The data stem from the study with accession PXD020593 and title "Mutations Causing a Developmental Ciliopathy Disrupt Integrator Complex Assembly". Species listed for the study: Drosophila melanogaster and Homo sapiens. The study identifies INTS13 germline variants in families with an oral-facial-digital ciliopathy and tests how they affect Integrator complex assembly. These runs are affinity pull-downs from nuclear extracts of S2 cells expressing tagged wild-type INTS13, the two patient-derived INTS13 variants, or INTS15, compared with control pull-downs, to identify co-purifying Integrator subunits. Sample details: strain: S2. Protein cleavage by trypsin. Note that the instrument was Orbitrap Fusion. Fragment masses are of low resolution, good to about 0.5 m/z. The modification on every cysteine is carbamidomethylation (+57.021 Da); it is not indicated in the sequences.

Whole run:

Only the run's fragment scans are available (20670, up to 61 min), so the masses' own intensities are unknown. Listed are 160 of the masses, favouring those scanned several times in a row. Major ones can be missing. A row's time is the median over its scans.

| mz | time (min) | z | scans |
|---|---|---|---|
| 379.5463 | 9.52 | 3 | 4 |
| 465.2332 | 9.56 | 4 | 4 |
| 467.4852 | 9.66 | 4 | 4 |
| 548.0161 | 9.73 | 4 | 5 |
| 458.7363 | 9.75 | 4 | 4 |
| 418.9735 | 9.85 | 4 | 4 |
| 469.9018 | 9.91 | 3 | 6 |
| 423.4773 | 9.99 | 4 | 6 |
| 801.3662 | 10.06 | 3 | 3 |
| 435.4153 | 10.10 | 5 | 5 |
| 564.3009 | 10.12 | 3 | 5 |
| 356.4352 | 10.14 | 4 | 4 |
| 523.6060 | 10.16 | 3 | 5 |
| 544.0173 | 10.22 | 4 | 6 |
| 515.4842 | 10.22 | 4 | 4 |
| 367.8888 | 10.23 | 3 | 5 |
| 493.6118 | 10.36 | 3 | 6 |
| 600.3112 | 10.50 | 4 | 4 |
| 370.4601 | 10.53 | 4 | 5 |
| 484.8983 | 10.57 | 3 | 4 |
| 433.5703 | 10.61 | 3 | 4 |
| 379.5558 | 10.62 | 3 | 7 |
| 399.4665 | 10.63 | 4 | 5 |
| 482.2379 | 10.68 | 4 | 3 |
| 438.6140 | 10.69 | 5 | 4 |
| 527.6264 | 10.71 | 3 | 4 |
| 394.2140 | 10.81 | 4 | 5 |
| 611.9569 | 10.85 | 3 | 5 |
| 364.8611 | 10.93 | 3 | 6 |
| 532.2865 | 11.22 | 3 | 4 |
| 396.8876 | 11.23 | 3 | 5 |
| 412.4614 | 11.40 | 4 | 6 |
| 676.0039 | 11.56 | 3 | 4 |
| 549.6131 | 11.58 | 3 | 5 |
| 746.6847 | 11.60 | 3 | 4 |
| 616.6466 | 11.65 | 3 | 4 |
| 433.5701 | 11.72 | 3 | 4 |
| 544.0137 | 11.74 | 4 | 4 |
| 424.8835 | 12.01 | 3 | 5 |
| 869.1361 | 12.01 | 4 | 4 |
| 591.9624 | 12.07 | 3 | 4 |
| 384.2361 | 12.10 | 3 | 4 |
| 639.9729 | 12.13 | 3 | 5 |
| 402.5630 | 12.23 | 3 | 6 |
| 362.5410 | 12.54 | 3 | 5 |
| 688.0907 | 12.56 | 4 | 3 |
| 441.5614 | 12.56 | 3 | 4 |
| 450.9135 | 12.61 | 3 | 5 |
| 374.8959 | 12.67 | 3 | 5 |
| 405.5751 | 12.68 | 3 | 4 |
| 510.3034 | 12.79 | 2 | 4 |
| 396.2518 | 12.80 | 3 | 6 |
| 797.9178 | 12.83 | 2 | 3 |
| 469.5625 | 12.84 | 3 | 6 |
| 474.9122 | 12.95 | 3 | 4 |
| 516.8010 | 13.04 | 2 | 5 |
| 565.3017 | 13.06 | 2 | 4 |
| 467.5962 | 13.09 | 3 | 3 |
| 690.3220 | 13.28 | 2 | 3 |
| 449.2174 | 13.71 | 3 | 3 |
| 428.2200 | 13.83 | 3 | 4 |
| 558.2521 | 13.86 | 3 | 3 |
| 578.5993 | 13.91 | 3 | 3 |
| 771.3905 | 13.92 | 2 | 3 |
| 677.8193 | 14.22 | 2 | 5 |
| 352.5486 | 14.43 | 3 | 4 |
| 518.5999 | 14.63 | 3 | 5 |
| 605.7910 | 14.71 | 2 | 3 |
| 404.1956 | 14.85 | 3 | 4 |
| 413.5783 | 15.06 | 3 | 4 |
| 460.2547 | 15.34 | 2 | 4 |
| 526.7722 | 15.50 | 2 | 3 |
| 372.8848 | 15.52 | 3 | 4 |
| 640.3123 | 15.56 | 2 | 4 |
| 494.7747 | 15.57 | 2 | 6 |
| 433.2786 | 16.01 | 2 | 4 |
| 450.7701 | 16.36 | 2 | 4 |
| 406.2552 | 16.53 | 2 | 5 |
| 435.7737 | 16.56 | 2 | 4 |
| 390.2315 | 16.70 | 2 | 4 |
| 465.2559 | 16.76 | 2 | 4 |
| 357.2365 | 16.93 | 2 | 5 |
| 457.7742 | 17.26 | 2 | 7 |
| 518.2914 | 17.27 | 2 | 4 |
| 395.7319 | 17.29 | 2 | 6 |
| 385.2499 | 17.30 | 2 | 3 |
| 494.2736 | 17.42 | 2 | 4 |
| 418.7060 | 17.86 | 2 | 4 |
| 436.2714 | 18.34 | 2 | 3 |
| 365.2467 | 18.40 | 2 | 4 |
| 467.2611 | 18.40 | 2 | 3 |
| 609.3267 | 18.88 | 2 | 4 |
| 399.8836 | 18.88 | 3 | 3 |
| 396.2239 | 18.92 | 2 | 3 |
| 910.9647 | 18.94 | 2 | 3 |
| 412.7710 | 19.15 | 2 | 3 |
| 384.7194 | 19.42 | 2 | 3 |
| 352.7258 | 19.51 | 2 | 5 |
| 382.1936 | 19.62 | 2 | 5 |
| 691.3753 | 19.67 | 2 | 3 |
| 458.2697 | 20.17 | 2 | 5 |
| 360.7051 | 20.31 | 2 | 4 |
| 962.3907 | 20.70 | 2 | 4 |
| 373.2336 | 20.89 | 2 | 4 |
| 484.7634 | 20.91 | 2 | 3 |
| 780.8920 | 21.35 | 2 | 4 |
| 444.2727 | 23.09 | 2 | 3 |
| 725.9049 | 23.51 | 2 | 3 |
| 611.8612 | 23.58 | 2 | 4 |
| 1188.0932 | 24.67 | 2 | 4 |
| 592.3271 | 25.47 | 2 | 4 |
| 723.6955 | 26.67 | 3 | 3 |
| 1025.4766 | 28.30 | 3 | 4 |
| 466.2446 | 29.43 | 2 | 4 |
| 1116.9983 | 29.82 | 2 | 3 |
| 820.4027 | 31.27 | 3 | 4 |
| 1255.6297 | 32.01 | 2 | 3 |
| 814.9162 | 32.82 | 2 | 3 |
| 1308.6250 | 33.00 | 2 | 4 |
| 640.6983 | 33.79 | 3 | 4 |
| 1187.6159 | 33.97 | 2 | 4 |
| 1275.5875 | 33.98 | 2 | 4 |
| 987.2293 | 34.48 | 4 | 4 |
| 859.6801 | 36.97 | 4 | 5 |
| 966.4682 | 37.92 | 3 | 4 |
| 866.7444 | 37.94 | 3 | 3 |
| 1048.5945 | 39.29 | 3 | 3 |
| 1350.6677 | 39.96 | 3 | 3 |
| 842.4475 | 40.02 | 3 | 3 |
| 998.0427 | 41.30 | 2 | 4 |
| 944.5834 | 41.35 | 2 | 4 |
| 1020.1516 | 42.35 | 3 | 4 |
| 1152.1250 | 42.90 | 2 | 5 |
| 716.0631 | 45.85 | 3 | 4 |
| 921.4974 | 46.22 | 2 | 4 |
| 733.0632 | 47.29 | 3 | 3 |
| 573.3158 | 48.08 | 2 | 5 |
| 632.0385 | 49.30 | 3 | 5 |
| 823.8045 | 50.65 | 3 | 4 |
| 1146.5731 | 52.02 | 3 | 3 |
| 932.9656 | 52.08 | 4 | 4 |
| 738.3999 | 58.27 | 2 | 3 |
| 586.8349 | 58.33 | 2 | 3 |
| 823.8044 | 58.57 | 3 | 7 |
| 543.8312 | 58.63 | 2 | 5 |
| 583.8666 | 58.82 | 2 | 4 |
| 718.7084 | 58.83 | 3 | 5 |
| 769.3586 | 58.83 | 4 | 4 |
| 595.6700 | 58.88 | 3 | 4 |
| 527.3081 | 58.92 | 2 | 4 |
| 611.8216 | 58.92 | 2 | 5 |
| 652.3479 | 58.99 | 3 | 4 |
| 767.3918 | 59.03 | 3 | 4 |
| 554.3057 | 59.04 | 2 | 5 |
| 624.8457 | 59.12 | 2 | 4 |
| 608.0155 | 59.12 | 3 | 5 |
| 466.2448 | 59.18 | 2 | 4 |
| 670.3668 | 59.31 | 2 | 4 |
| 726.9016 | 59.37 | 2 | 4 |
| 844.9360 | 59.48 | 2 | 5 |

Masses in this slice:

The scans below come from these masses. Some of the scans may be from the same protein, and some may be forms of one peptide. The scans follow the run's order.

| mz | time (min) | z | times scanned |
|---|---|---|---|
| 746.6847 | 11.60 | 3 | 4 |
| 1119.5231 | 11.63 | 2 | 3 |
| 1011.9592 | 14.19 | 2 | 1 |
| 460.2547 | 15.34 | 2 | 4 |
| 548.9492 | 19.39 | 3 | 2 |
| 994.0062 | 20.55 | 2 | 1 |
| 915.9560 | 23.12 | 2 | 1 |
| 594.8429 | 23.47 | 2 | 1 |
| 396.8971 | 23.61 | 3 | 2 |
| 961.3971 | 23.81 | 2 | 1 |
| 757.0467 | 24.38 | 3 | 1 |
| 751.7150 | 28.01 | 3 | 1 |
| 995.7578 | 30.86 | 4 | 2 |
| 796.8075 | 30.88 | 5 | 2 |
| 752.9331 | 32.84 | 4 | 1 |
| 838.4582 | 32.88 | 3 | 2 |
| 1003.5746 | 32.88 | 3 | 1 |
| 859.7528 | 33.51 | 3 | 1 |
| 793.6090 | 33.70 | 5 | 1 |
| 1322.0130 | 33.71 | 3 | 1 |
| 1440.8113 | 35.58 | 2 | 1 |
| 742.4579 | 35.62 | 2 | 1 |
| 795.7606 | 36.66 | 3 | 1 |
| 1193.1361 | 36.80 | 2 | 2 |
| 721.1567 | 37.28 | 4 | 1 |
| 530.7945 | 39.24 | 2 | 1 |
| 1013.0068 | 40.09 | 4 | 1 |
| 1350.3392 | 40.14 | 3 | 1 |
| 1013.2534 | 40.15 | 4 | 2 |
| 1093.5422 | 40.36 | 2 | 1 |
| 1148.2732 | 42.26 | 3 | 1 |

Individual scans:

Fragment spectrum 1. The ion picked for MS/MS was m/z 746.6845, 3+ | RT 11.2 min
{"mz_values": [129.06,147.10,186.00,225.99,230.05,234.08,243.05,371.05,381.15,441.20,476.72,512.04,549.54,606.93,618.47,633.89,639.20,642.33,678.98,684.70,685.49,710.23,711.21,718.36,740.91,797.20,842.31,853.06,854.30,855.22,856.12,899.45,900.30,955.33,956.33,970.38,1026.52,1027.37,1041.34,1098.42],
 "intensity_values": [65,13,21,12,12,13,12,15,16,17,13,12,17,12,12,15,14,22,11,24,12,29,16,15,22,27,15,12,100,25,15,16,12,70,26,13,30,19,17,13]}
Annotation: y1 at 147.10, y2 at 234.08, y3 at 381.15, y7 at 710.23, y8 at 797.20, y9 at 854.30, y10 at 955.33, y11 at 1026.52, b2 at 186.00, b5 at 441.20, b9^2 at 371.05, b10 at 842.31, b12 at 970.38, b13 at 1041.34, b14 at 1098.42, b14^2 at 549.54, b15^2 at 606.93, b16^2 at 642.33, y1-H2O at 129.06, y21^2 or b11 at 899.45, y7 13C at 711.21, y9 13C at 855.22, y10 13C at 956.33, y11 13C at 1027.37
Peptide call: GKPSADGGATGAAGNATGSGGSQFSK (prob. 99%)
Source protein: Protein asunder (Asun, Q9VEX5)

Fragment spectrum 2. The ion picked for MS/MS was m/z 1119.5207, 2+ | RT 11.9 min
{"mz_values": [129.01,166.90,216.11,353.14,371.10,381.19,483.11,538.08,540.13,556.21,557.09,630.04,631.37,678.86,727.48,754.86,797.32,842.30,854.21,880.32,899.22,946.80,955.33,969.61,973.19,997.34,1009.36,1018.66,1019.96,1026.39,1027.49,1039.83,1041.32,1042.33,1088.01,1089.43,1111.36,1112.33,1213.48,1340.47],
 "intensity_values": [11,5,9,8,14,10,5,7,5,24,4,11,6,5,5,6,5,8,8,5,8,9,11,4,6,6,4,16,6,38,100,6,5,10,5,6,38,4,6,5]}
The same neutral mass as scan 1, in a different charge state. The peaks in common include scan 1's b10, b13, y3, y8, y9, y10 and y11.
Annotation: y3 at 381.19, y8 at 797.32, y9 at 854.21, y10 at 955.33, y11 at 1026.39, b6 at 556.21, b10 at 842.30, b13 at 1041.32, y1-H2O at 129.01, y2-H2O at 216.11, y11-NH3 at 1009.36, b4-NH3 at 353.14, b6-H2O at 538.08, p-NH3^2 at 1111.36, b6 13C at 557.09
Peptide call: GKPSADGGATGAAGNATGSGGSQFSK (prob. 90%)
Source protein: Protein asunder (Asun, Q9VEX5)

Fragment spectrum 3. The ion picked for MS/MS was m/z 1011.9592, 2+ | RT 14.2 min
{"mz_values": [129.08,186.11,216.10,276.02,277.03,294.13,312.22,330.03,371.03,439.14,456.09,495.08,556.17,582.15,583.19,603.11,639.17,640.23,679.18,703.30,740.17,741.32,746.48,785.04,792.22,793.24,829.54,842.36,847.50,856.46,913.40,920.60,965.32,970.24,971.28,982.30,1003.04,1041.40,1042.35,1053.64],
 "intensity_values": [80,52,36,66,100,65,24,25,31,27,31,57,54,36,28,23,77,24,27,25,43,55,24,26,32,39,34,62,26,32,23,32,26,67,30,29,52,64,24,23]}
Relative to scan 2, the neutral mass is about 215.12 Da lighter. The peaks in common include that scan's b6, b10 and b13. Shifted by that mass: that scan's y8 to 582.15 (y6 here), y9 to 639.17 (y7 here), y10 to 740.17 (y8 here).
Annotation: y2 at 294.13, y5 at 495.08, y6 at 582.15, y7 at 639.17, y8 at 740.17, y11 at 982.30, b2 at 186.11, b6 at 556.17, b9 at 741.32, b10 at 842.36, b12 at 970.24, b13 at 1041.40, y2-H2O at 276.02, y11-NH3 at 965.32, b20^2 or y9-H2O at 793.24, p-H2O^2 at 1003.04, y7 13C at 640.23, b12 13C at 971.28, b13 13C at 1042.35
Peptide call: GKPSADGGATGAAGNATGSGGSQF (prob. 99%)
Source protein: Protein asunder (Asun, Q9VEX5)

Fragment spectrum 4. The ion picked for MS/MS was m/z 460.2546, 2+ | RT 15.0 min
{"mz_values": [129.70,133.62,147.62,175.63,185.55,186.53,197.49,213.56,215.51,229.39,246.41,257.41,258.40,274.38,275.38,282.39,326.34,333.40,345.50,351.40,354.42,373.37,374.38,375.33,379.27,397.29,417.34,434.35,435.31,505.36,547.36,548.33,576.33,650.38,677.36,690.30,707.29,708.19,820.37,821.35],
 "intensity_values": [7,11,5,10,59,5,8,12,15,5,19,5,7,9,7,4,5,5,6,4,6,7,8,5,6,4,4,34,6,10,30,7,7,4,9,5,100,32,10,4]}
Annotation: y2 at 246.41, y3 at 333.40, y4 at 434.35, y5 at 547.36, y5^2 at 274.38, y6 at 707.29, y6^2 at 354.42, y7 at 820.37, b2 at 213.56, b3 at 373.37, y4-NH3 at 417.34, a2 at 185.55, y4 13C at 435.31, y5 13C at 548.33, y6 13C at 708.19, y7 13C at 821.35
Peptide call: VICITSAR (prob. 99%)
Source protein: Protein asunder (Asun, Q9VEX5)

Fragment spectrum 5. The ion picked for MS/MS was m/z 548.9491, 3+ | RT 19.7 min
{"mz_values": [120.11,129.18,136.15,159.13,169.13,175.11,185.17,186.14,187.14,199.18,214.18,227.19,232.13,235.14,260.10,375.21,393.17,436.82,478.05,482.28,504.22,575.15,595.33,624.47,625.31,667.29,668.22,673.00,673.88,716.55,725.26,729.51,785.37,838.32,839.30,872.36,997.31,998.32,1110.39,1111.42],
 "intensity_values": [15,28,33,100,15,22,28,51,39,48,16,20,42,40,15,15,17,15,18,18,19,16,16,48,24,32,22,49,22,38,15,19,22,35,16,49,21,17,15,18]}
Annotation: y1 at 175.11, y4 at 482.28, y5 at 595.33, y13^2 at 716.55, y13^3 at 478.05, b2 at 214.18, a2 at 186.14, Imm-Y at 136.15
Peptide call: NVPTSSDYSVIHGLR (prob. 85%); else SVIPHIDSQYETVR picked at isotope +1 (prob. 5%)
Different peptides fit this precursor.
Source protein: Protein asunder (Asun, Q9VEX5)

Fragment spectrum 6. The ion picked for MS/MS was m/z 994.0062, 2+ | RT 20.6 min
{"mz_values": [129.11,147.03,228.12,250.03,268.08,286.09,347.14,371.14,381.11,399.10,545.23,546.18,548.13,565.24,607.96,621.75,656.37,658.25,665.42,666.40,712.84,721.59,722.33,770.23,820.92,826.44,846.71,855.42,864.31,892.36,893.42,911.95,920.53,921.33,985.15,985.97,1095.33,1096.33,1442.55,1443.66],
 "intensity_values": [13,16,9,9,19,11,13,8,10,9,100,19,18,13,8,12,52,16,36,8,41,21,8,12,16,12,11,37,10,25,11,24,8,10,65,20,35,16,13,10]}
Annotation: y1 at 147.03, y5 at 545.23, y6 at 658.25, y8 at 892.36, b2 at 228.12, b5 at 565.24, b7 at 826.44, b10 at 1095.33, b11^2 at 621.75, b12^2 at 665.42, b13 at 1442.55, b13^2 at 722.33, b14^2 at 770.23, b15^2 at 820.92, b16^2 at 864.31, b12-H2O^2 at 656.37, b13-H2O^2 at 712.84, a1 or y1-H2O at 129.11, y3 or b3-H2O at 347.14, b5-NH3 or b10^2 at 548.13, a8 or b16-H2O^2 at 855.42, p-H2O^2 at 985.15, y5 13C at 546.18, y8 13C at 893.42, b10 13C at 1096.33, b13 13C at 1443.66
Peptide call: RAHSITCGPDFSLPTSIK (prob. 99%)
Source protein: Protein asunder (Asun, Q9VEX5)

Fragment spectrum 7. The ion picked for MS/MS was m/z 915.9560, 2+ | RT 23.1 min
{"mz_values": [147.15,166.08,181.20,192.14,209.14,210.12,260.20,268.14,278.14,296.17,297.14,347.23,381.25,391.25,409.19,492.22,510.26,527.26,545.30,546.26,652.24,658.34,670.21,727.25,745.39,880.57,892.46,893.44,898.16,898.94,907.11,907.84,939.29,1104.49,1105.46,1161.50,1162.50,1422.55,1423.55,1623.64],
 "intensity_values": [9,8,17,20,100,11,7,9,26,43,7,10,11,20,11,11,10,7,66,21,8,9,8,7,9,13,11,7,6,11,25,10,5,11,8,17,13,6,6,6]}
Relative to scan 6, the neutral mass is about 156.10 Da lighter. Recurring here: that scan's y1, y5, y6 and y8. Shifted by that mass: that scan's b5 to 409.19 (b4 here), b7 to 670.21 (b6 here), b10 to 939.29 (b9 here).
Annotation: y1 at 147.15, y2 at 260.20, y3 at 347.23, y5 at 545.30, y6 at 658.34, y7 at 745.39, y8 at 892.46, y10 at 1104.49, y11 at 1161.50, y13 at 1422.55, y16^2 at 880.57, b2 at 209.14, b3 at 296.17, b4 at 409.19, b5 at 510.26, b6 at 670.21, b7 at 727.25, b9 at 939.29, y5-H2O at 527.26, b3-H2O at 278.14, b4-H2O at 391.25, b5-H2O at 492.22, b6-H2O at 652.24, a2 at 181.20, a3 at 268.14, a4 at 381.25, p-H2O^2 at 907.11, p-NH3^2 at 907.84, y5 13C at 546.26, y8 13C at 893.44, y10 13C at 1105.46, y11 13C at 1162.50, y13 13C at 1423.55
Peptide call: AHSITCGPDFSLPTSIK (prob. 99%)
Source protein: Protein asunder (Asun, Q9VEX5)

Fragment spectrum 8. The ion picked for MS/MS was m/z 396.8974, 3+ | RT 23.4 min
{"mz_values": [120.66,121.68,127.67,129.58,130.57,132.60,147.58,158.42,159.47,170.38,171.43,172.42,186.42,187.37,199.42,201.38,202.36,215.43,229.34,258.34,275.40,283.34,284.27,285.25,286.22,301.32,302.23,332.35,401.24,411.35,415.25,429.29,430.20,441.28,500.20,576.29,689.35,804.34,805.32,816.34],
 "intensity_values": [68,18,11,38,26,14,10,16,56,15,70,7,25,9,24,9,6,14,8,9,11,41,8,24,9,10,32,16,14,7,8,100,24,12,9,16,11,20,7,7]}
Annotation: y2 at 275.40, y3 at 332.35, y4 at 429.29, y4^2 at 215.43, y5 at 576.29, y6 at 689.35, y7 at 804.34, b4 at 500.20, y4-H2O at 411.35, y4 13C at 430.20, y7 13C at 805.32
Peptide call: VVWDLFPGKK (prob. 99%)
Source protein: Protein asunder (Asun, Q9VEX5)

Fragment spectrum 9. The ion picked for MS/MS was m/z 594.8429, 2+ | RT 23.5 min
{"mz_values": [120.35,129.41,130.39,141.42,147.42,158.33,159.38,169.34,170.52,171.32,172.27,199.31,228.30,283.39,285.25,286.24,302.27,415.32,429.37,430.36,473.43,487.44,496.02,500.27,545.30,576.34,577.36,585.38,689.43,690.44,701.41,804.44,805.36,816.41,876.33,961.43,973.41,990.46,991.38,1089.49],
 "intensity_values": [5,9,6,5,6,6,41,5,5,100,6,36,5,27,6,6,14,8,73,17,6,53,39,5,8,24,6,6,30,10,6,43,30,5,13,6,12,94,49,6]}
The same neutral mass as scan 8, at another charge and at about the same time. Shared peaks include scan 8's b4, y4, y5, y6 and y7.
Annotation: y4 at 429.37, y5 at 576.34, y6 at 689.43, y7 at 804.44, y8 at 990.46, y8^2 at 496.02, y9 at 1089.49, y9^2 at 545.30, b2 at 199.31, b4 at 500.27, y8-NH3 at 973.41, a2 at 171.32, a5 at 585.38, Imm-W at 159.38, y4 13C at 430.36, y5 13C at 577.36, y6 13C at 690.44, y8 13C at 991.38
Peptide call: VVWDLFPGKK (prob. 99%)
Source protein: Protein asunder (Asun, Q9VEX5)

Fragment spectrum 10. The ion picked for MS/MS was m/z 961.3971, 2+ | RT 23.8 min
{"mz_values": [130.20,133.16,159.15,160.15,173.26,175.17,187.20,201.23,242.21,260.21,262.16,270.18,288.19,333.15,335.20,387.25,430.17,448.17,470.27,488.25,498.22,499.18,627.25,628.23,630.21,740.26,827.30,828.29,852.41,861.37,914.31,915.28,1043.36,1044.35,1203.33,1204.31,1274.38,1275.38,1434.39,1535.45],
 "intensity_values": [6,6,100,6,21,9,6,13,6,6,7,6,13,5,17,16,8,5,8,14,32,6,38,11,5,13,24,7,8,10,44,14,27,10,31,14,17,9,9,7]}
Annotation: y1 at 175.17, y2 at 335.20, y3 at 498.22, y4 at 627.25, y5 at 740.26, y6 at 827.30, y7 at 914.31, y8 at 1043.36, y9 at 1203.33, y10 at 1274.38, y11 at 1434.39, y12 at 1535.45, b2 at 201.23, b3 at 387.25, b4 at 488.25, y13-H2O^2 at 852.41, b4-H2O at 470.27, b5-H2O at 630.21, a2 at 173.26, b7-H2O or y13^2 at 861.37, Imm-W at 159.15, y3 13C at 499.18, y4 13C at 628.23, y6 13C at 828.29, y7 13C at 915.28, y8 13C at 1044.35, y9 13C at 1204.31, y10 13C at 1275.38
Peptide call: SLWTCACESSIEYCR (prob. 99%)
Source protein: Protein asunder (Asun, Q9VEX5)

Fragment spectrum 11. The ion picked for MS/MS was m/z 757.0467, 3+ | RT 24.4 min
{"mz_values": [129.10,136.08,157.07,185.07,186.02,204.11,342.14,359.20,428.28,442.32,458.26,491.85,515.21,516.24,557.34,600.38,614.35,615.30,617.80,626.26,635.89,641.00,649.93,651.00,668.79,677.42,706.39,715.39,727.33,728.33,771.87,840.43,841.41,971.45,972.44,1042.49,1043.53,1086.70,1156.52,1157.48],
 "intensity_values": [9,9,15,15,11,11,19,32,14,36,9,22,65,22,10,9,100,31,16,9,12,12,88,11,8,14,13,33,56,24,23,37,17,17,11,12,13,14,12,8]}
Annotation: y3 at 359.20, y4 at 458.26, y5 at 515.21, y7 at 727.33, y8 at 840.43, y9 at 971.45, y10 at 1042.49, y11 at 1156.52, y20^2 at 1086.70, b2 at 185.07, b8^2 at 442.32, b9^2 at 491.85, b10^2 at 557.34, b12^2 at 649.93, b13^2 at 715.39, b14^2 at 771.87, y3-NH3 at 342.14, b13-H2O^2 at 706.39, y1-H2O or a2 at 157.07, y6 or b11^2 at 614.35, y5 13C at 516.24, y7 13C at 728.33, y8 13C at 841.41, y9 13C at 972.44, y11 13C at 1157.48
Peptide call: PSTQNM[Oxidation]AHVMNAMLIVGVPSR (prob. 95%)
Source protein: Protein asunder (Asun, Q9VEX5)

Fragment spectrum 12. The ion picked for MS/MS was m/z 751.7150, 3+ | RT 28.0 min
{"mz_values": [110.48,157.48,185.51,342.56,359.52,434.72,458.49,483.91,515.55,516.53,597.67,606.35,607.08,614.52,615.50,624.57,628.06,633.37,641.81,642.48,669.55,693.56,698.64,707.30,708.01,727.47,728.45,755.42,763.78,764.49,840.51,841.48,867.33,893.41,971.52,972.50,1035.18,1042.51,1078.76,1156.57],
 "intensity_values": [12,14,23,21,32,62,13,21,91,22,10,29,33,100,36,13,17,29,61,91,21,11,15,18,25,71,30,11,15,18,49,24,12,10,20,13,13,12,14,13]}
Against scan 11, this peptide measures about 16.00 Da lighter. The peaks in common include that scan's y3, y4, y5, y7, y8, y9, y10 and y11. Shifted by that mass, divided by the ion's charge: that scan's b9^2 to 483.91, b12^2 to 641.81, b13^2 to 707.30, y20^2 to 1078.76.
Annotation: y3 at 359.52, y4 at 458.49, y5 at 515.55, y6 at 614.52, y7 at 727.47, y8 at 840.51, y9 at 971.52, y10 at 1042.51, y11 at 1156.57, y19^2 at 1035.18, y20^2 at 1078.76, b8 at 867.33, b9^2 at 483.91, b11^2 at 606.35, b12^2 at 641.81, b13^2 at 707.30, b13-H2O^2 at 698.64, b11-H2O^2 or y6-NH3 at 597.67, y5 13C at 516.53, y6 13C at 615.50, y7 13C at 728.45, y8 13C at 841.48, y9 13C at 972.50
Peptide call: PSTQNMAHVMNAMLIVGVPSR (prob. 99%)
Source protein: Protein asunder (Asun, Q9VEX5)

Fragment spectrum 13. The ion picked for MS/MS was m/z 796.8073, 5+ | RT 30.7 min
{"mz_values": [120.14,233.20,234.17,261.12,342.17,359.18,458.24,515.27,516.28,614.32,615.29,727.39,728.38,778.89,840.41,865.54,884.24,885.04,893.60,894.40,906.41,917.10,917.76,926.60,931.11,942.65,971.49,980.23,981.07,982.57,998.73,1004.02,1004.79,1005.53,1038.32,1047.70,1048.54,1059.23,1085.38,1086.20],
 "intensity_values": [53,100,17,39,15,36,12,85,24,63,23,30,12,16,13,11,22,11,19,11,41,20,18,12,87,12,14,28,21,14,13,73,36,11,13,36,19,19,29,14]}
Compared with scan 11, the neutral mass is about 1710.88 Da heavier. The peaks in common include scan 11's y3, y4, y5, y7, y8 and y9.
Annotation: y3 at 359.18, y4 at 458.24, y5 at 515.27, y6 at 614.32, y7 at 727.39, y8 at 840.41, y9 at 971.49, y28^3 at 1059.23, b2 at 261.12, b14^2 at 778.89, b26^3 at 980.23, b27^3 at 1004.02, b28^3 at 1047.70, b29^3 at 1085.38, a2 at 233.20, b3-H2O or y3-NH3 at 342.17, Imm-F at 120.14, y5 13C at 516.28, y6 13C at 615.29, y7 13C at 728.38
Peptide call: FIVSDTAAHIVNTWRPSTQNMAHVM[Oxidation]NAMLIVGVPSR (prob. 50%); else FIVSDTAAHIVNTWRPSTQNM[Oxidation]AHVMNAMLIVGVPSR (prob. 30%); else FIVSDTAAHIVNTWRPSTQNMAHVMNAM[Oxidation]LIVGVPSR (prob. 5%)
The fragments leave the site open.
Source protein: Protein asunder (Asun, Q9VEX5)

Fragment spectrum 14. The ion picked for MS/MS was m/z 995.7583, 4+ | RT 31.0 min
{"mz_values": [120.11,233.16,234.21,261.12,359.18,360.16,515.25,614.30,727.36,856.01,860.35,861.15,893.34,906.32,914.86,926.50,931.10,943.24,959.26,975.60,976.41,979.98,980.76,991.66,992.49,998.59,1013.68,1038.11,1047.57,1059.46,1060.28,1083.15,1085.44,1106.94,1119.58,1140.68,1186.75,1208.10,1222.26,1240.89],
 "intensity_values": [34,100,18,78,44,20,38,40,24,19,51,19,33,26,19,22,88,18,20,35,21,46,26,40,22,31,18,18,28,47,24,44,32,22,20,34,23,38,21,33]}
Annotation: y3 at 359.18, y5 at 515.25, y6 at 614.30, y7 at 727.36, y27^3 at 1013.68, y28^3 at 1059.46, y29^3 at 1083.15, y30^3 at 1106.94, y34^3 at 1240.89, b2 at 261.12, b23^3 at 860.35, b24^3 at 893.34, b27^3 at 998.59, b28^3 at 1047.57, b29^3 at 1085.44, a2 at 233.16, Imm-F at 120.11
Peptide call: FIVSDTAAHIVNTWRPSTQNMAHVMNAM[Oxidation]LIVGVPSR (prob. 45%); else FIVSDTAAHIVNTWRPSTQNMAHVM[Oxidation]NAMLIVGVPSR (prob. 35%); else FIVSDTAAHIVNTWRPSTQNM[Oxidation]AHVMNAMLIVGVPSR (prob. 20%)
The fragments leave the site open.
Source protein: Protein asunder (Asun, Q9VEX5)

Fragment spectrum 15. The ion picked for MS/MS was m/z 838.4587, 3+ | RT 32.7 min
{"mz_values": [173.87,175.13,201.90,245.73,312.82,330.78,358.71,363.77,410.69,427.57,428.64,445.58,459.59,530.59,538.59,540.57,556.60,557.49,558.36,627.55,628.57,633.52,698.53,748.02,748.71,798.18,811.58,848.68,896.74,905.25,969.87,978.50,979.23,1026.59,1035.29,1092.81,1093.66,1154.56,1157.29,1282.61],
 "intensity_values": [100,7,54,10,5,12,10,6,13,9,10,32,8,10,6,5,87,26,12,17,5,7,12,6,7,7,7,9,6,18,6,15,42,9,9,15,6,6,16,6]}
Annotation: y4 at 459.59, y5 at 556.60, y6 at 627.55, y7 at 698.53, y8 at 811.58, y11 at 1154.56, y12 at 1282.61, y12^3 at 428.64, y14^2 at 748.02, y17^2 at 905.25, y18^2 at 978.50, y19^2 at 1035.29, y20^2 at 1092.81, y21^2 at 1157.29, b4 at 445.58, b7^2 at 410.69, y5-H2O at 538.59, y18-H2O^2 at 969.87, b5-H2O at 540.57, y5 13C at 557.49, y6 13C at 628.57
Peptide call: SLEDIFNTVLVQQNTLAAPPSKK (prob. 99%)
Source protein: Protein asunder (Asun, Q9VEX5)

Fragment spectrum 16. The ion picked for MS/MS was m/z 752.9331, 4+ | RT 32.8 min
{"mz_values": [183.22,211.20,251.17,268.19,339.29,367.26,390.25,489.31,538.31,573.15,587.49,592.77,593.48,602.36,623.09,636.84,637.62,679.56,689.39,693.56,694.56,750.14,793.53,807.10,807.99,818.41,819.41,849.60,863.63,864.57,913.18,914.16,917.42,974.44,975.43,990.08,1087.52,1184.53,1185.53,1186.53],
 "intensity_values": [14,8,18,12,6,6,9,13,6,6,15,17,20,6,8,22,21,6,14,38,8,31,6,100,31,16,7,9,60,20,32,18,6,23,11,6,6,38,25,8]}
Annotation: y3 at 390.25, y4 at 489.31, y5 at 602.36, y6 at 689.39, y7 at 818.41, y8 at 917.42, y9 at 974.44, y10 at 1087.52, y11 at 1184.53, y11^2 at 592.77, b10^2 at 587.49, b11^2 at 636.84, b12^2 at 693.56, b13^2 at 750.14, b14^2 at 807.10, b14^3 at 538.31, b15^2 at 863.63, b16^2 at 913.18, y7 13C at 819.41, y9 13C at 975.43, y11 13C at 1185.53
Peptide call: KGLVIDHCHLVILNIVPLGVESLVTNR (prob. 99%)
Source protein: Protein asunder (Asun, Q9VEX5)

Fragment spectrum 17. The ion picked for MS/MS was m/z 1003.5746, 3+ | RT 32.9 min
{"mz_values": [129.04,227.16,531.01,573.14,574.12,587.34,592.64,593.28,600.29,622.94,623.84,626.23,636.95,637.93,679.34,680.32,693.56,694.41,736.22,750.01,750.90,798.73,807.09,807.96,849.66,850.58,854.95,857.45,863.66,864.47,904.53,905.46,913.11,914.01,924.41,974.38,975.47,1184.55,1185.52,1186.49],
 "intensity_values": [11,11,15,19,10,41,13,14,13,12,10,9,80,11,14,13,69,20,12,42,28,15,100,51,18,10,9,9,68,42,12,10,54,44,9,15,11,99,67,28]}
Same neutral mass as scan 16, in a different charge state and at about the same time. The peaks in common include scan 16's b11^2, b12^2, b13^2, b14^2, b15^2, b16^2, y9 and y11.
Annotation: y9 at 974.38, y11 at 1184.55, b6 at 626.23, b9^2 at 531.01, b10^2 at 587.34, b11^2 at 636.95, b12^2 at 693.56, b13^2 at 750.01, b14^2 at 807.09, b15^2 at 863.66, b16^2 at 913.11, b18^3 at 679.34, b15-NH3^2 or b15-H2O^2 at 854.95, y9 13C at 975.47, y11 13C at 1185.52
Peptide call: KGLVIDHCHLVILNIVPLGVESLVTNR (prob. 90%)
Source protein: Protein asunder (Asun, Q9VEX5)

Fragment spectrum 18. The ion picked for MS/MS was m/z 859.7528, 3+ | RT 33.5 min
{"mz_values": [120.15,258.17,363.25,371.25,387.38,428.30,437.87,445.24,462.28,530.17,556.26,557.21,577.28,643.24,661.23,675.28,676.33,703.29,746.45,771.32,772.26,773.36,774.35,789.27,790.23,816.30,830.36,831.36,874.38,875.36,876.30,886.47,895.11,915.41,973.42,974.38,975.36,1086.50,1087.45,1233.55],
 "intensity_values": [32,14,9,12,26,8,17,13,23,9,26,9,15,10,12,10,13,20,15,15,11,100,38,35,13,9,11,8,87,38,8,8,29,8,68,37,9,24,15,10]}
Annotation: y3 at 363.25, y4 at 462.28, y5 at 577.28, y6 at 676.33, y7 at 773.36, y7^2 at 387.38, y8 at 874.38, y8^2 at 437.87, y9 at 973.42, y10 at 1086.50, y11 at 1233.55, y16^2 at 895.11, b7 at 661.23, b8 at 789.27, b14^2 at 746.45, y4-NH3 at 445.24, b6-H2O at 530.17, b7-H2O at 643.24, b8-H2O at 771.32, Imm-F at 120.15, y7 13C at 774.35, b8 13C at 790.23, y8 13C at 875.36, y9 13C at 974.38, y10 13C at 1087.45
Peptide call: GCGSADLQPCLGQFLVTPVDVTSR (prob. 99%)
Source protein: Protein asunder (Asun, Q9VEX5)

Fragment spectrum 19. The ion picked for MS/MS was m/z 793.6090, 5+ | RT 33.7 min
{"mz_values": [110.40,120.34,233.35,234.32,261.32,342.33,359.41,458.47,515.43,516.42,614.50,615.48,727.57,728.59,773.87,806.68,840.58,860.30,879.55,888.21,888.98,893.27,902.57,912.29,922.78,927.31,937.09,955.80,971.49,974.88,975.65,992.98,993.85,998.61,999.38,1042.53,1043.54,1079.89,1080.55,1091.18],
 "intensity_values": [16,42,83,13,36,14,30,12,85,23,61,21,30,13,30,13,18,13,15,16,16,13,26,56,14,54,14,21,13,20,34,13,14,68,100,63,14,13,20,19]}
Against scan 12, the neutral mass is about 1710.89 Da heavier. Recurring here: that scan's y3, y4, y5, y6, y7 and y8.
Annotation: y3 at 359.41, y4 at 458.47, y5 at 515.43, y6 at 614.50, y7 at 727.57, y8 at 840.58, b2 at 261.32, b18^2 at 999.38, b24^3 at 893.27, b25^3 at 937.09, a2 at 233.35, b3-H2O or y3-NH3 at 342.33, b28^3 or y10 at 1042.53, Imm-F at 120.34, y5 13C at 516.42, y6 13C at 615.48, y7 13C at 728.59
Peptide call: FIVSDTAAHIVNTWRPSTQNMAHVMNAMLIVGVPSR (prob. 90%)
Source protein: Protein asunder (Asun, Q9VEX5)

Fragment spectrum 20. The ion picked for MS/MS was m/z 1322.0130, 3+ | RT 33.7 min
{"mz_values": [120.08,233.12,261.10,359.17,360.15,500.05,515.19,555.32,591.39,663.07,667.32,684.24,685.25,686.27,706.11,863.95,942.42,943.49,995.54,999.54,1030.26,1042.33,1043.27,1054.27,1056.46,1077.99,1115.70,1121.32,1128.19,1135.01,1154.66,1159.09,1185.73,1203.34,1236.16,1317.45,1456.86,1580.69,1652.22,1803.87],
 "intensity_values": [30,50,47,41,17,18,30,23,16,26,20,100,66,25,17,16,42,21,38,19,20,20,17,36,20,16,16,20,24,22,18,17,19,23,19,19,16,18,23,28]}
Same neutral mass as scan 19, in a different charge state and at about the same time. Recurring here: that scan's b2, y3 and y5.
Annotation: y3 at 359.17, y5 at 515.19, y28^2 at 1580.69, y31^3 at 1135.01, b2 at 261.10, b9 at 942.42, b11 at 1154.66, b21^2 at 1185.73, b28^3 at 1042.33, b33^2 at 1803.87, a2 at 233.12, y28^3 or b19-H2O^2 at 1054.27, Imm-F at 120.08, b9 13C at 943.49
Peptide call: FIVSDTAAHIVNTWRPSTQNMAHVMNAMLIVGVPSR (prob. 90%)
Source protein: Protein asunder (Asun, Q9VEX5)

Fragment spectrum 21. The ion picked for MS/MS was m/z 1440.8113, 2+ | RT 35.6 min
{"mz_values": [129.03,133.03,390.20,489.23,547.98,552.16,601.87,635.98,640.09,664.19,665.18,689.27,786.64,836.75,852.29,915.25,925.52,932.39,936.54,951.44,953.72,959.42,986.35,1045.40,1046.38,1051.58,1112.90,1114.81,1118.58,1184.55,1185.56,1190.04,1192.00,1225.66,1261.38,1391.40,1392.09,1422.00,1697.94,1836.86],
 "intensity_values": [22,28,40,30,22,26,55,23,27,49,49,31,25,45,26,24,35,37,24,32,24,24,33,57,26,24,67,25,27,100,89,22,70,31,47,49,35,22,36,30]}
Compared with scan 16, the neutral mass is about 128.10 Da lighter. Recurring here: that scan's y3, y4, y6 and y11.
Annotation: y3 at 390.20, y4 at 489.23, y6 at 689.27, y11 at 1184.55, y21^2 at 1192.00, b8 at 932.39, b9 at 1045.40, y20-H2O^2 at 1114.81, b9 13C at 1046.38, y11 13C at 1185.56
Peptide call: GLVIDHCHLVILNIVPLGVESLVTNR (prob. 90%)
Source protein: Protein asunder (Asun, Q9VEX5)

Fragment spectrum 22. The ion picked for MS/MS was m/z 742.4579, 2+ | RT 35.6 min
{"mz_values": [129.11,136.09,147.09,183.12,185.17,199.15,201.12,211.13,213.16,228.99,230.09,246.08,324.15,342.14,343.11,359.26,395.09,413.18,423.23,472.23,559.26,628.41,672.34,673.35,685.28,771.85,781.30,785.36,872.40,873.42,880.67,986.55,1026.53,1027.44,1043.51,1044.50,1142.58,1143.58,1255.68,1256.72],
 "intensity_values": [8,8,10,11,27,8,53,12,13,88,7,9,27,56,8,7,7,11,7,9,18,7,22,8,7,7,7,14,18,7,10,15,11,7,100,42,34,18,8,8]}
Annotation: y1 at 147.09, y2 at 246.08, y3 at 359.26, y4 at 472.23, y5 at 559.26, y6 at 672.34, y7 at 785.36, y8 at 872.40, y9 at 986.55, y10 at 1043.51, y11 at 1142.58, y12 at 1255.68, y12^2 at 628.41, b2 at 228.99, b3 at 342.14, y1-H2O at 129.11, y10-NH3 at 1026.53, b2-H2O at 211.13, b3-H2O at 324.15, b4-H2O at 423.23, a2 at 201.12, a4 at 413.18, y6 13C at 673.35, y8 13C at 873.42, y10-NH3 13C at 1027.44, y10 13C at 1044.50, y11 13C at 1143.58
Peptide call: EVLVGNSIISLLVK (prob. 99%)
Source protein: DNA mismatch repair protein spellchecker 1 (spel1, P43248)

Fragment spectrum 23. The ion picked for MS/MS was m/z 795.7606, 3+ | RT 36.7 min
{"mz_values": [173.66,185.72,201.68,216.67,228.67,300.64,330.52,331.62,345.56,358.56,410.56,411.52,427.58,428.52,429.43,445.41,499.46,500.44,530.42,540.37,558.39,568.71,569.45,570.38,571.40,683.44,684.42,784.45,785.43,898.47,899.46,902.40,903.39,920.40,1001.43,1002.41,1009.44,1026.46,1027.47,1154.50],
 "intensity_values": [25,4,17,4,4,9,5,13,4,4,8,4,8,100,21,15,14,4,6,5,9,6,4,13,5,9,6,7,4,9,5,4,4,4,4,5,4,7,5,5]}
Compared with scan 15, this peptide measures about 128.09 Da lighter. Shared peaks include that scan's b4. Shifted by that mass: that scan's y5 to 428.52 (y4 here), y6 to 499.46 (y5 here), y7 to 570.38 (y6 here), y8 to 683.44 (y7 here), y11 to 1026.46 (y10 here).
Annotation: y4 at 428.52, y5 at 499.46, y6 at 570.38, y7 at 683.44, y8 at 784.45, y9 at 898.47, y10 at 1026.46, y11 at 1154.50, b4 at 445.41, b5 at 558.39, b8 at 920.40, b5-H2O at 540.37, y4 13C at 429.43, y5 13C at 500.44, y6 13C at 571.40, y8 13C at 785.43, y9 13C at 899.46, y10 13C at 1027.47
Peptide call: SLEDIFNTVLVQQNTLAAPPSK (prob. 99%)
Source protein: Protein asunder (Asun, Q9VEX5)

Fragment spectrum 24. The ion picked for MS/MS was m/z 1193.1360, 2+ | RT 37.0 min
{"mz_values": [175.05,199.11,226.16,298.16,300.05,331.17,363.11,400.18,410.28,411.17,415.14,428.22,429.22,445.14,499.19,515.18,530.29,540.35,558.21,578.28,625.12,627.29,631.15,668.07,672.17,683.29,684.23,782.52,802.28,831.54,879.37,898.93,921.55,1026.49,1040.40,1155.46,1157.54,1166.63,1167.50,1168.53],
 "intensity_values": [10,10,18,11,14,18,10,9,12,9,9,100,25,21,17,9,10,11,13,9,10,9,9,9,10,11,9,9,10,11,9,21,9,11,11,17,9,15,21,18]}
Same neutral mass as scan 23, at another charge and at about the same time. Recurring here: scan 23's b4, b5, y4, y5, y7 and y10.
Annotation: y3 at 331.17, y4 at 428.22, y5 at 499.19, y7 at 683.29, y10 at 1026.49, y12^2 at 627.29, b4 at 445.14, b5 at 558.21, b7-NH3 at 802.28, a5 at 530.29, y4 13C at 429.22
Peptide call: SLEDIFNTVLVQQNTLAAPPSK (prob. 99%)
Source protein: Protein asunder (Asun, Q9VEX5)

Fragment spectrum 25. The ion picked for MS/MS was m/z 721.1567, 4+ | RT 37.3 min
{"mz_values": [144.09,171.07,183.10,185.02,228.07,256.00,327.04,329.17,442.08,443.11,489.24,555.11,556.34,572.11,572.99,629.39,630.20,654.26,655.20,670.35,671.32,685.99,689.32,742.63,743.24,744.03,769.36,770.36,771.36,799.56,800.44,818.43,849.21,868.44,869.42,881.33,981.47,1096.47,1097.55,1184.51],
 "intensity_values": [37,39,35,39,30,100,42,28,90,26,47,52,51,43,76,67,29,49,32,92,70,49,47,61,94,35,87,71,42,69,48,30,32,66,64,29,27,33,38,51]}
Annotation: y4 at 489.24, y6 at 689.32, y7 at 818.43, y11 at 1184.51, b2 at 171.07, b10^2 at 572.99, b11^2 at 629.39, b12^2 at 685.99, b13^2 at 743.24, b14^2 at 799.56, b15^2 at 849.21, b20^2 at 1096.47
Peptide call: GLVIDHCHLVILNIVPLGVESLVTNR picked at isotope +1 (prob. 70%); else GLVIDHCHLVILN[Deamidated]IVPLGVESLVTNR (prob. 15%)
Deamidation and a 13C precursor both add about 1 Da.
Source protein: Protein asunder (Asun, Q9VEX5)

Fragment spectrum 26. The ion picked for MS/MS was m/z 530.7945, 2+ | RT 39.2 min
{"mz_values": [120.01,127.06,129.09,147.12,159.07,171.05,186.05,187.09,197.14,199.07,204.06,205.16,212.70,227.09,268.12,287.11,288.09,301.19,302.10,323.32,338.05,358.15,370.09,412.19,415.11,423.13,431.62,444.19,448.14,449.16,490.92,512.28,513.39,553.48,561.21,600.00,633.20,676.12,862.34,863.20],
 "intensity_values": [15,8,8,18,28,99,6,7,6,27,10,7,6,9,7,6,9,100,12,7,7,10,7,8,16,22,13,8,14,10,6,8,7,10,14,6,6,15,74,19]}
Against scan 8, the neutral mass is about 128.10 Da lighter. Shifted by that mass: scan 8's y2 to 147.12 (y1 here), y3 to 204.06 (y2 here), y4 to 301.19 (y3 here), y5 to 448.14 (y4 here), y6 to 561.21 (y5 here).
Annotation: y1 at 147.12, y2 at 204.06, y3 at 301.19, y4 at 448.14, y5 at 561.21, y7 at 862.34, y7^2 at 431.62, b2 at 199.07, y1-H2O at 129.09, y2-H2O at 186.05, y2-NH3 at 187.09, a2 at 171.05, Imm-F at 120.01, Imm-W at 159.07, y7 13C at 863.20
Peptide call: VVWDLFPGK (prob. 99%)
Source protein: Protein asunder (Asun, Q9VEX5)

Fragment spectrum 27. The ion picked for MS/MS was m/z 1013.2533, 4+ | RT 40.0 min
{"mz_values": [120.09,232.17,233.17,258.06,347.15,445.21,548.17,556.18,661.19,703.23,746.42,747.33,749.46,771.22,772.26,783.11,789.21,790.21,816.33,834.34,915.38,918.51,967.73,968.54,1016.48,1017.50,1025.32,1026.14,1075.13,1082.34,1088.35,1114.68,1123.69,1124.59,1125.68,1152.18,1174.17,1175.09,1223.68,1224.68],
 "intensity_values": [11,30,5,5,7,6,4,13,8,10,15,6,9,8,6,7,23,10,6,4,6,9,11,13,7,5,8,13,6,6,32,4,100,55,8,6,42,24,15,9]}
Against scan 18, this peptide measures about 1472.75 Da heavier. The peaks in common include scan 18's b7 and b8. Shifted by that mass, divided by the ion's charge: scan 18's y7^2 to 1123.69 (y20^2 here), y8^2 to 1174.17 (y21^2 here).
Annotation: y2 at 232.17, y3 at 347.15, y7 at 834.34, y16^2 at 918.51, y18^2 at 1025.32, y19^2 at 1075.13, y20^2 at 1123.69, y20^3 at 749.46, y21^2 at 1174.17, y21^3 at 783.11, y22^2 at 1223.68, y29^3 at 1088.35, b6 at 548.17, b7 at 661.19, b8 at 789.21, y5-NH3 at 556.18, y6-NH3 at 703.23, y18-H2O^2 at 1016.48, y20-H2O^2 at 1114.68, b8-H2O at 771.22, y13^2 or b14^2 at 746.42, Imm-F at 120.09, b8 13C at 790.21
Peptide call: GCGSADLQPCLGQFLVTPVDVTSRPSSCLINFLLN[Deamidated]GR (prob. 90%)
Source protein: Protein asunder (Asun, Q9VEX5)

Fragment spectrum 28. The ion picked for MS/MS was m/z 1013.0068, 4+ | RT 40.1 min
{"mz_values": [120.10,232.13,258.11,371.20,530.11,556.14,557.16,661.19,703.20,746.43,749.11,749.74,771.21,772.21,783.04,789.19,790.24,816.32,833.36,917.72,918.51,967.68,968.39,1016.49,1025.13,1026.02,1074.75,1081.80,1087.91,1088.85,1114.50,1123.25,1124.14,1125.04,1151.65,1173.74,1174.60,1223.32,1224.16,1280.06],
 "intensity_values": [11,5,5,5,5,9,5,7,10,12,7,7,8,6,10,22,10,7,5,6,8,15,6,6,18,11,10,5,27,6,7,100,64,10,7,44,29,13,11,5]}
Against scan 27, the neutral mass is about 0.99 Da lighter. Shared peaks include that scan's y18^2, y19^2, y20^2, y20^3, y21^2, y21^3, y22^2 and y29^3.
Annotation: y2 at 232.13, y7 at 833.36, y17^2 at 967.68, y18^2 at 1025.13, y19^2 at 1074.75, y20^2 at 1123.25, y20^3 at 749.11, y21^2 at 1173.74, y21^3 at 783.04, y22^2 at 1223.32, y29^3 at 1087.91, b7 at 661.19, b8 at 789.19, b6-H2O at 530.11, b8-H2O at 771.21, Imm-F at 120.10, b8 13C at 790.24
Peptide call: GCGSADLQPCLGQFLVTPVDVTSRPSSCLINFLLNGR (prob. 90%)
Source protein: Protein asunder (Asun, Q9VEX5)

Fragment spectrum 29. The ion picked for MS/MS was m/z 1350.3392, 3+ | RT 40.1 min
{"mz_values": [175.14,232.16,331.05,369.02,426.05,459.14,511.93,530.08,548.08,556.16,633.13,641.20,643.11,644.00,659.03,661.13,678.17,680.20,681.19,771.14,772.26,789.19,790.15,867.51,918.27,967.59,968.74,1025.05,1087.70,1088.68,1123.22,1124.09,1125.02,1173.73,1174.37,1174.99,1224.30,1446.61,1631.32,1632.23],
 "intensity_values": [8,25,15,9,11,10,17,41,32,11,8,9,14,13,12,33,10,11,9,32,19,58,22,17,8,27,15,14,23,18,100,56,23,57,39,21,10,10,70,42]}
Same neutral mass as scan 28, in a different charge state and at about the same time. Recurring here: scan 28's b7, b8, y2, y17^2, y18^2, y20^2, y21^2 and y29^3.
Annotation: y1 at 175.14, y2 at 232.16, y4 at 459.14, y15^2 at 867.51, y16^2 at 918.27, y17^2 at 967.59, y18^2 at 1025.05, y20^2 at 1123.22, y21^2 at 1173.73, y29^2 at 1631.32, y29^3 at 1087.70, b6 at 548.08, b7 at 661.13, b7^2 at 331.05, b8 at 789.19, b7-H2O at 643.11, b8-H2O at 771.14, a7 at 633.13, b6-H2O or y9^2 at 530.08, b8-H2O 13C at 772.26, b8 13C at 790.15
Peptide call: GCGSADLQPCLGQFLVTPVDVTSRPSSCLINFLLNGR (prob. 90%)
Source protein: Protein asunder (Asun, Q9VEX5)

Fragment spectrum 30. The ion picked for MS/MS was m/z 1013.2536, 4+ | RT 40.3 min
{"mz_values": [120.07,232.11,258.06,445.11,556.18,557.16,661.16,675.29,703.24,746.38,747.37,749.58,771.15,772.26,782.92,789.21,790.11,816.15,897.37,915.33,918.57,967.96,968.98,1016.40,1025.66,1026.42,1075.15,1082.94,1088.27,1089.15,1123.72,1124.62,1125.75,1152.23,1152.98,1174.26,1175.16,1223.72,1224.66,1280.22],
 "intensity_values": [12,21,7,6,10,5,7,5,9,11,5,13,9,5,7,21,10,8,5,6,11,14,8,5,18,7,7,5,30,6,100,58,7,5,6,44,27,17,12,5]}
Same precursor as scan 27 and at about the same time. The peaks in common include scan 27's y16^2, y18^2, y19^2, y20^2, y20^3, y21^2, y22^2 and y29^3.
Annotation: y2 at 232.11, y16^2 at 918.57, y17^2 at 967.96, y18^2 at 1025.66, y19^2 at 1075.15, y20^2 at 1123.72, y20^3 at 749.58, y21^2 at 1174.26, y22^2 at 1223.72, y29^3 at 1088.27, b7 at 661.16, b8 at 789.21, y5-NH3 at 556.18, y6-NH3 at 703.24, y18-H2O^2 at 1016.40, b8-H2O at 771.15, y13^2 or b14^2 at 746.38, Imm-F at 120.07, y5-NH3 13C at 557.16, b8 13C at 790.11
Peptide call: GCGSADLQPCLGQFLVTPVDVTSRPSSCLINFLLN[Deamidated]GR (prob. 80%)
Source protein: Protein asunder (Asun, Q9VEX5), if the peptide is right

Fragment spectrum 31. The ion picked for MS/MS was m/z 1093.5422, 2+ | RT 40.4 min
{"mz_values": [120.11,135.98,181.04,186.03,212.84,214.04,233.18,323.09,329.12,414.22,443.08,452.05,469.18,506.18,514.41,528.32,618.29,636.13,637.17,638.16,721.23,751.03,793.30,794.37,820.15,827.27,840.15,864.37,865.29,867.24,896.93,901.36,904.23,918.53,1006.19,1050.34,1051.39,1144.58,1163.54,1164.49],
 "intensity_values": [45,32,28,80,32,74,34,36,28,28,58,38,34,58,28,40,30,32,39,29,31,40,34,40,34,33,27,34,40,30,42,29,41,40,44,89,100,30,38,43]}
Annotation: y4 at 506.18, y5 at 637.17, y7 at 793.30, y8 at 864.37, y9 at 1050.34, y10 at 1163.54, b2 at 214.04, a2 at 186.03, Imm-F at 120.11, Imm-Y at 135.98
Peptide call: NVFDPYSSLIWAGVMPSFR (prob. 90%)
Source protein: Septin-interacting protein 1 (sip1, Q9Y103)

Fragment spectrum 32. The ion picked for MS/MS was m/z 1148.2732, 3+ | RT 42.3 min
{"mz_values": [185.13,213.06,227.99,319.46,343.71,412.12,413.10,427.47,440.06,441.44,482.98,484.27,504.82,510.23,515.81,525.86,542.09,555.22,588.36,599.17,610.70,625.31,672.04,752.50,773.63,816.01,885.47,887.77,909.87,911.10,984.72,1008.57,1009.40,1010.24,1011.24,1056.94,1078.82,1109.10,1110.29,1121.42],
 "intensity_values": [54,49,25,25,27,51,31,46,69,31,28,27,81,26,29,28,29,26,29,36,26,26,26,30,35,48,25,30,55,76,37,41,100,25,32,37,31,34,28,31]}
Annotation: y6 at 588.36, y8 at 911.10, y9 at 1008.57, y9^2 at 504.82, y10 at 1121.42, y11^2 at 610.70, y16^2 at 909.87, y22^3 at 816.01, b2 at 213.06, b5 at 440.06, a2 at 185.13
Peptide call: LVAGVQEWDPLTDTVPIDSWVLPWHAILGSK (prob. 90%)
Source protein: Septin-interacting protein 1 (sip1, Q9Y103)

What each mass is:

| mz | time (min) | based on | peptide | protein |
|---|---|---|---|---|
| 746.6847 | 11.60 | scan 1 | GKPSADGGATGAAGNATGSGGSQFSK | Asun |
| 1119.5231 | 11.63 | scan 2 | GKPSADGGATGAAGNATGSGGSQFSK | Asun |
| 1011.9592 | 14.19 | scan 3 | GKPSADGGATGAAGNATGSGGSQF | Asun |
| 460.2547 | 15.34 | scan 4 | VICITSAR | Asun |
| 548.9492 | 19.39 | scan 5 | NVPTSSDYSVIHGLR | Asun |
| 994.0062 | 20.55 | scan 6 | RAHSITCGPDFSLPTSIK | Asun |
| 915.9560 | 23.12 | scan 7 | AHSITCGPDFSLPTSIK | Asun |
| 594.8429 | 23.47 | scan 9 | VVWDLFPGKK | Asun |
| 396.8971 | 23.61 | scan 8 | VVWDLFPGKK | Asun |
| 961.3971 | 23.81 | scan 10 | SLWTCACESSIEYCR | Asun |
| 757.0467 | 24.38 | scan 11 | PSTQNM[Oxidation]AHVMNAMLIVGVPSR | Asun |
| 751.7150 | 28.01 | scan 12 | PSTQNMAHVMNAMLIVGVPSR | Asun |
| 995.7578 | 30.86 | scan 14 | FIVSDTAAHIVNTWRPSTQNMAHVMNAM[Oxidation]LIVGVPSR (site uncertain) | Asun |
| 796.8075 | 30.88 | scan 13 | FIVSDTAAHIVNTWRPSTQNMAHVM[Oxidation]NAMLIVGVPSR (site uncertain) | Asun |
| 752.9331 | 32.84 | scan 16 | KGLVIDHCHLVILNIVPLGVESLVTNR | Asun |
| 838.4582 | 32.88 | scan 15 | SLEDIFNTVLVQQNTLAAPPSKK | Asun |
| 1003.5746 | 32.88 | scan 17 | KGLVIDHCHLVILNIVPLGVESLVTNR | Asun |
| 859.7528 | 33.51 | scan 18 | GCGSADLQPCLGQFLVTPVDVTSR | Asun |
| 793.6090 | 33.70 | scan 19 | FIVSDTAAHIVNTWRPSTQNMAHVMNAMLIVGVPSR | Asun |
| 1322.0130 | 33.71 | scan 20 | FIVSDTAAHIVNTWRPSTQNMAHVMNAMLIVGVPSR | Asun |
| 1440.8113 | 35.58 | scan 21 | GLVIDHCHLVILNIVPLGVESLVTNR | Asun |
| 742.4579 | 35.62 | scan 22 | EVLVGNSIISLLVK | spel1 |
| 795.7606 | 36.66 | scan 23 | SLEDIFNTVLVQQNTLAAPPSK | Asun |
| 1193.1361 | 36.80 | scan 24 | SLEDIFNTVLVQQNTLAAPPSK | Asun |
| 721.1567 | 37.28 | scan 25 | GLVIDHCHLVILNIVPLGVESLVTNR picked at isotope +1 (uncertain) | Asun |
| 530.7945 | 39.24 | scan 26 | VVWDLFPGK | Asun |
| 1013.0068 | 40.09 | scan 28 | GCGSADLQPCLGQFLVTPVDVTSRPSSCLINFLLNGR | Asun |
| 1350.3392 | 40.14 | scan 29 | GCGSADLQPCLGQFLVTPVDVTSRPSSCLINFLLNGR | Asun |
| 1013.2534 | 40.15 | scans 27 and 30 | GCGSADLQPCLGQFLVTPVDVTSRPSSCLINFLLN[Deamidated]GR | Asun |
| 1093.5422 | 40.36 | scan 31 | NVFDPYSSLIWAGVMPSFR | sip1 |
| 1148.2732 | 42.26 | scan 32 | LVAGVQEWDPLTDTVPIDSWVLPWHAILGSK | sip1 |

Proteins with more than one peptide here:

- Scans 1, 2, 3, 4, 5, 6, 7, 8, 9, 10, 11, 12, 13, 14, 15, 16, 17, 18, 19, 20, 21, 23, 24, 25, 26, 27, 28 and 29: 17 peptides of Protein asunder (Asun, Q9VEX5). These scans cover residues 33-83, 87-137, 171-178, 185-233, 299-316 and 333-369 of its 689 residues. Scan 30 may belong here too.
- Scans 31 and 32: 2 peptides of Septin-interacting protein 1 (sip1, Q9Y103). These scans cover residues 490-508 and 550-580 of its 839 residues.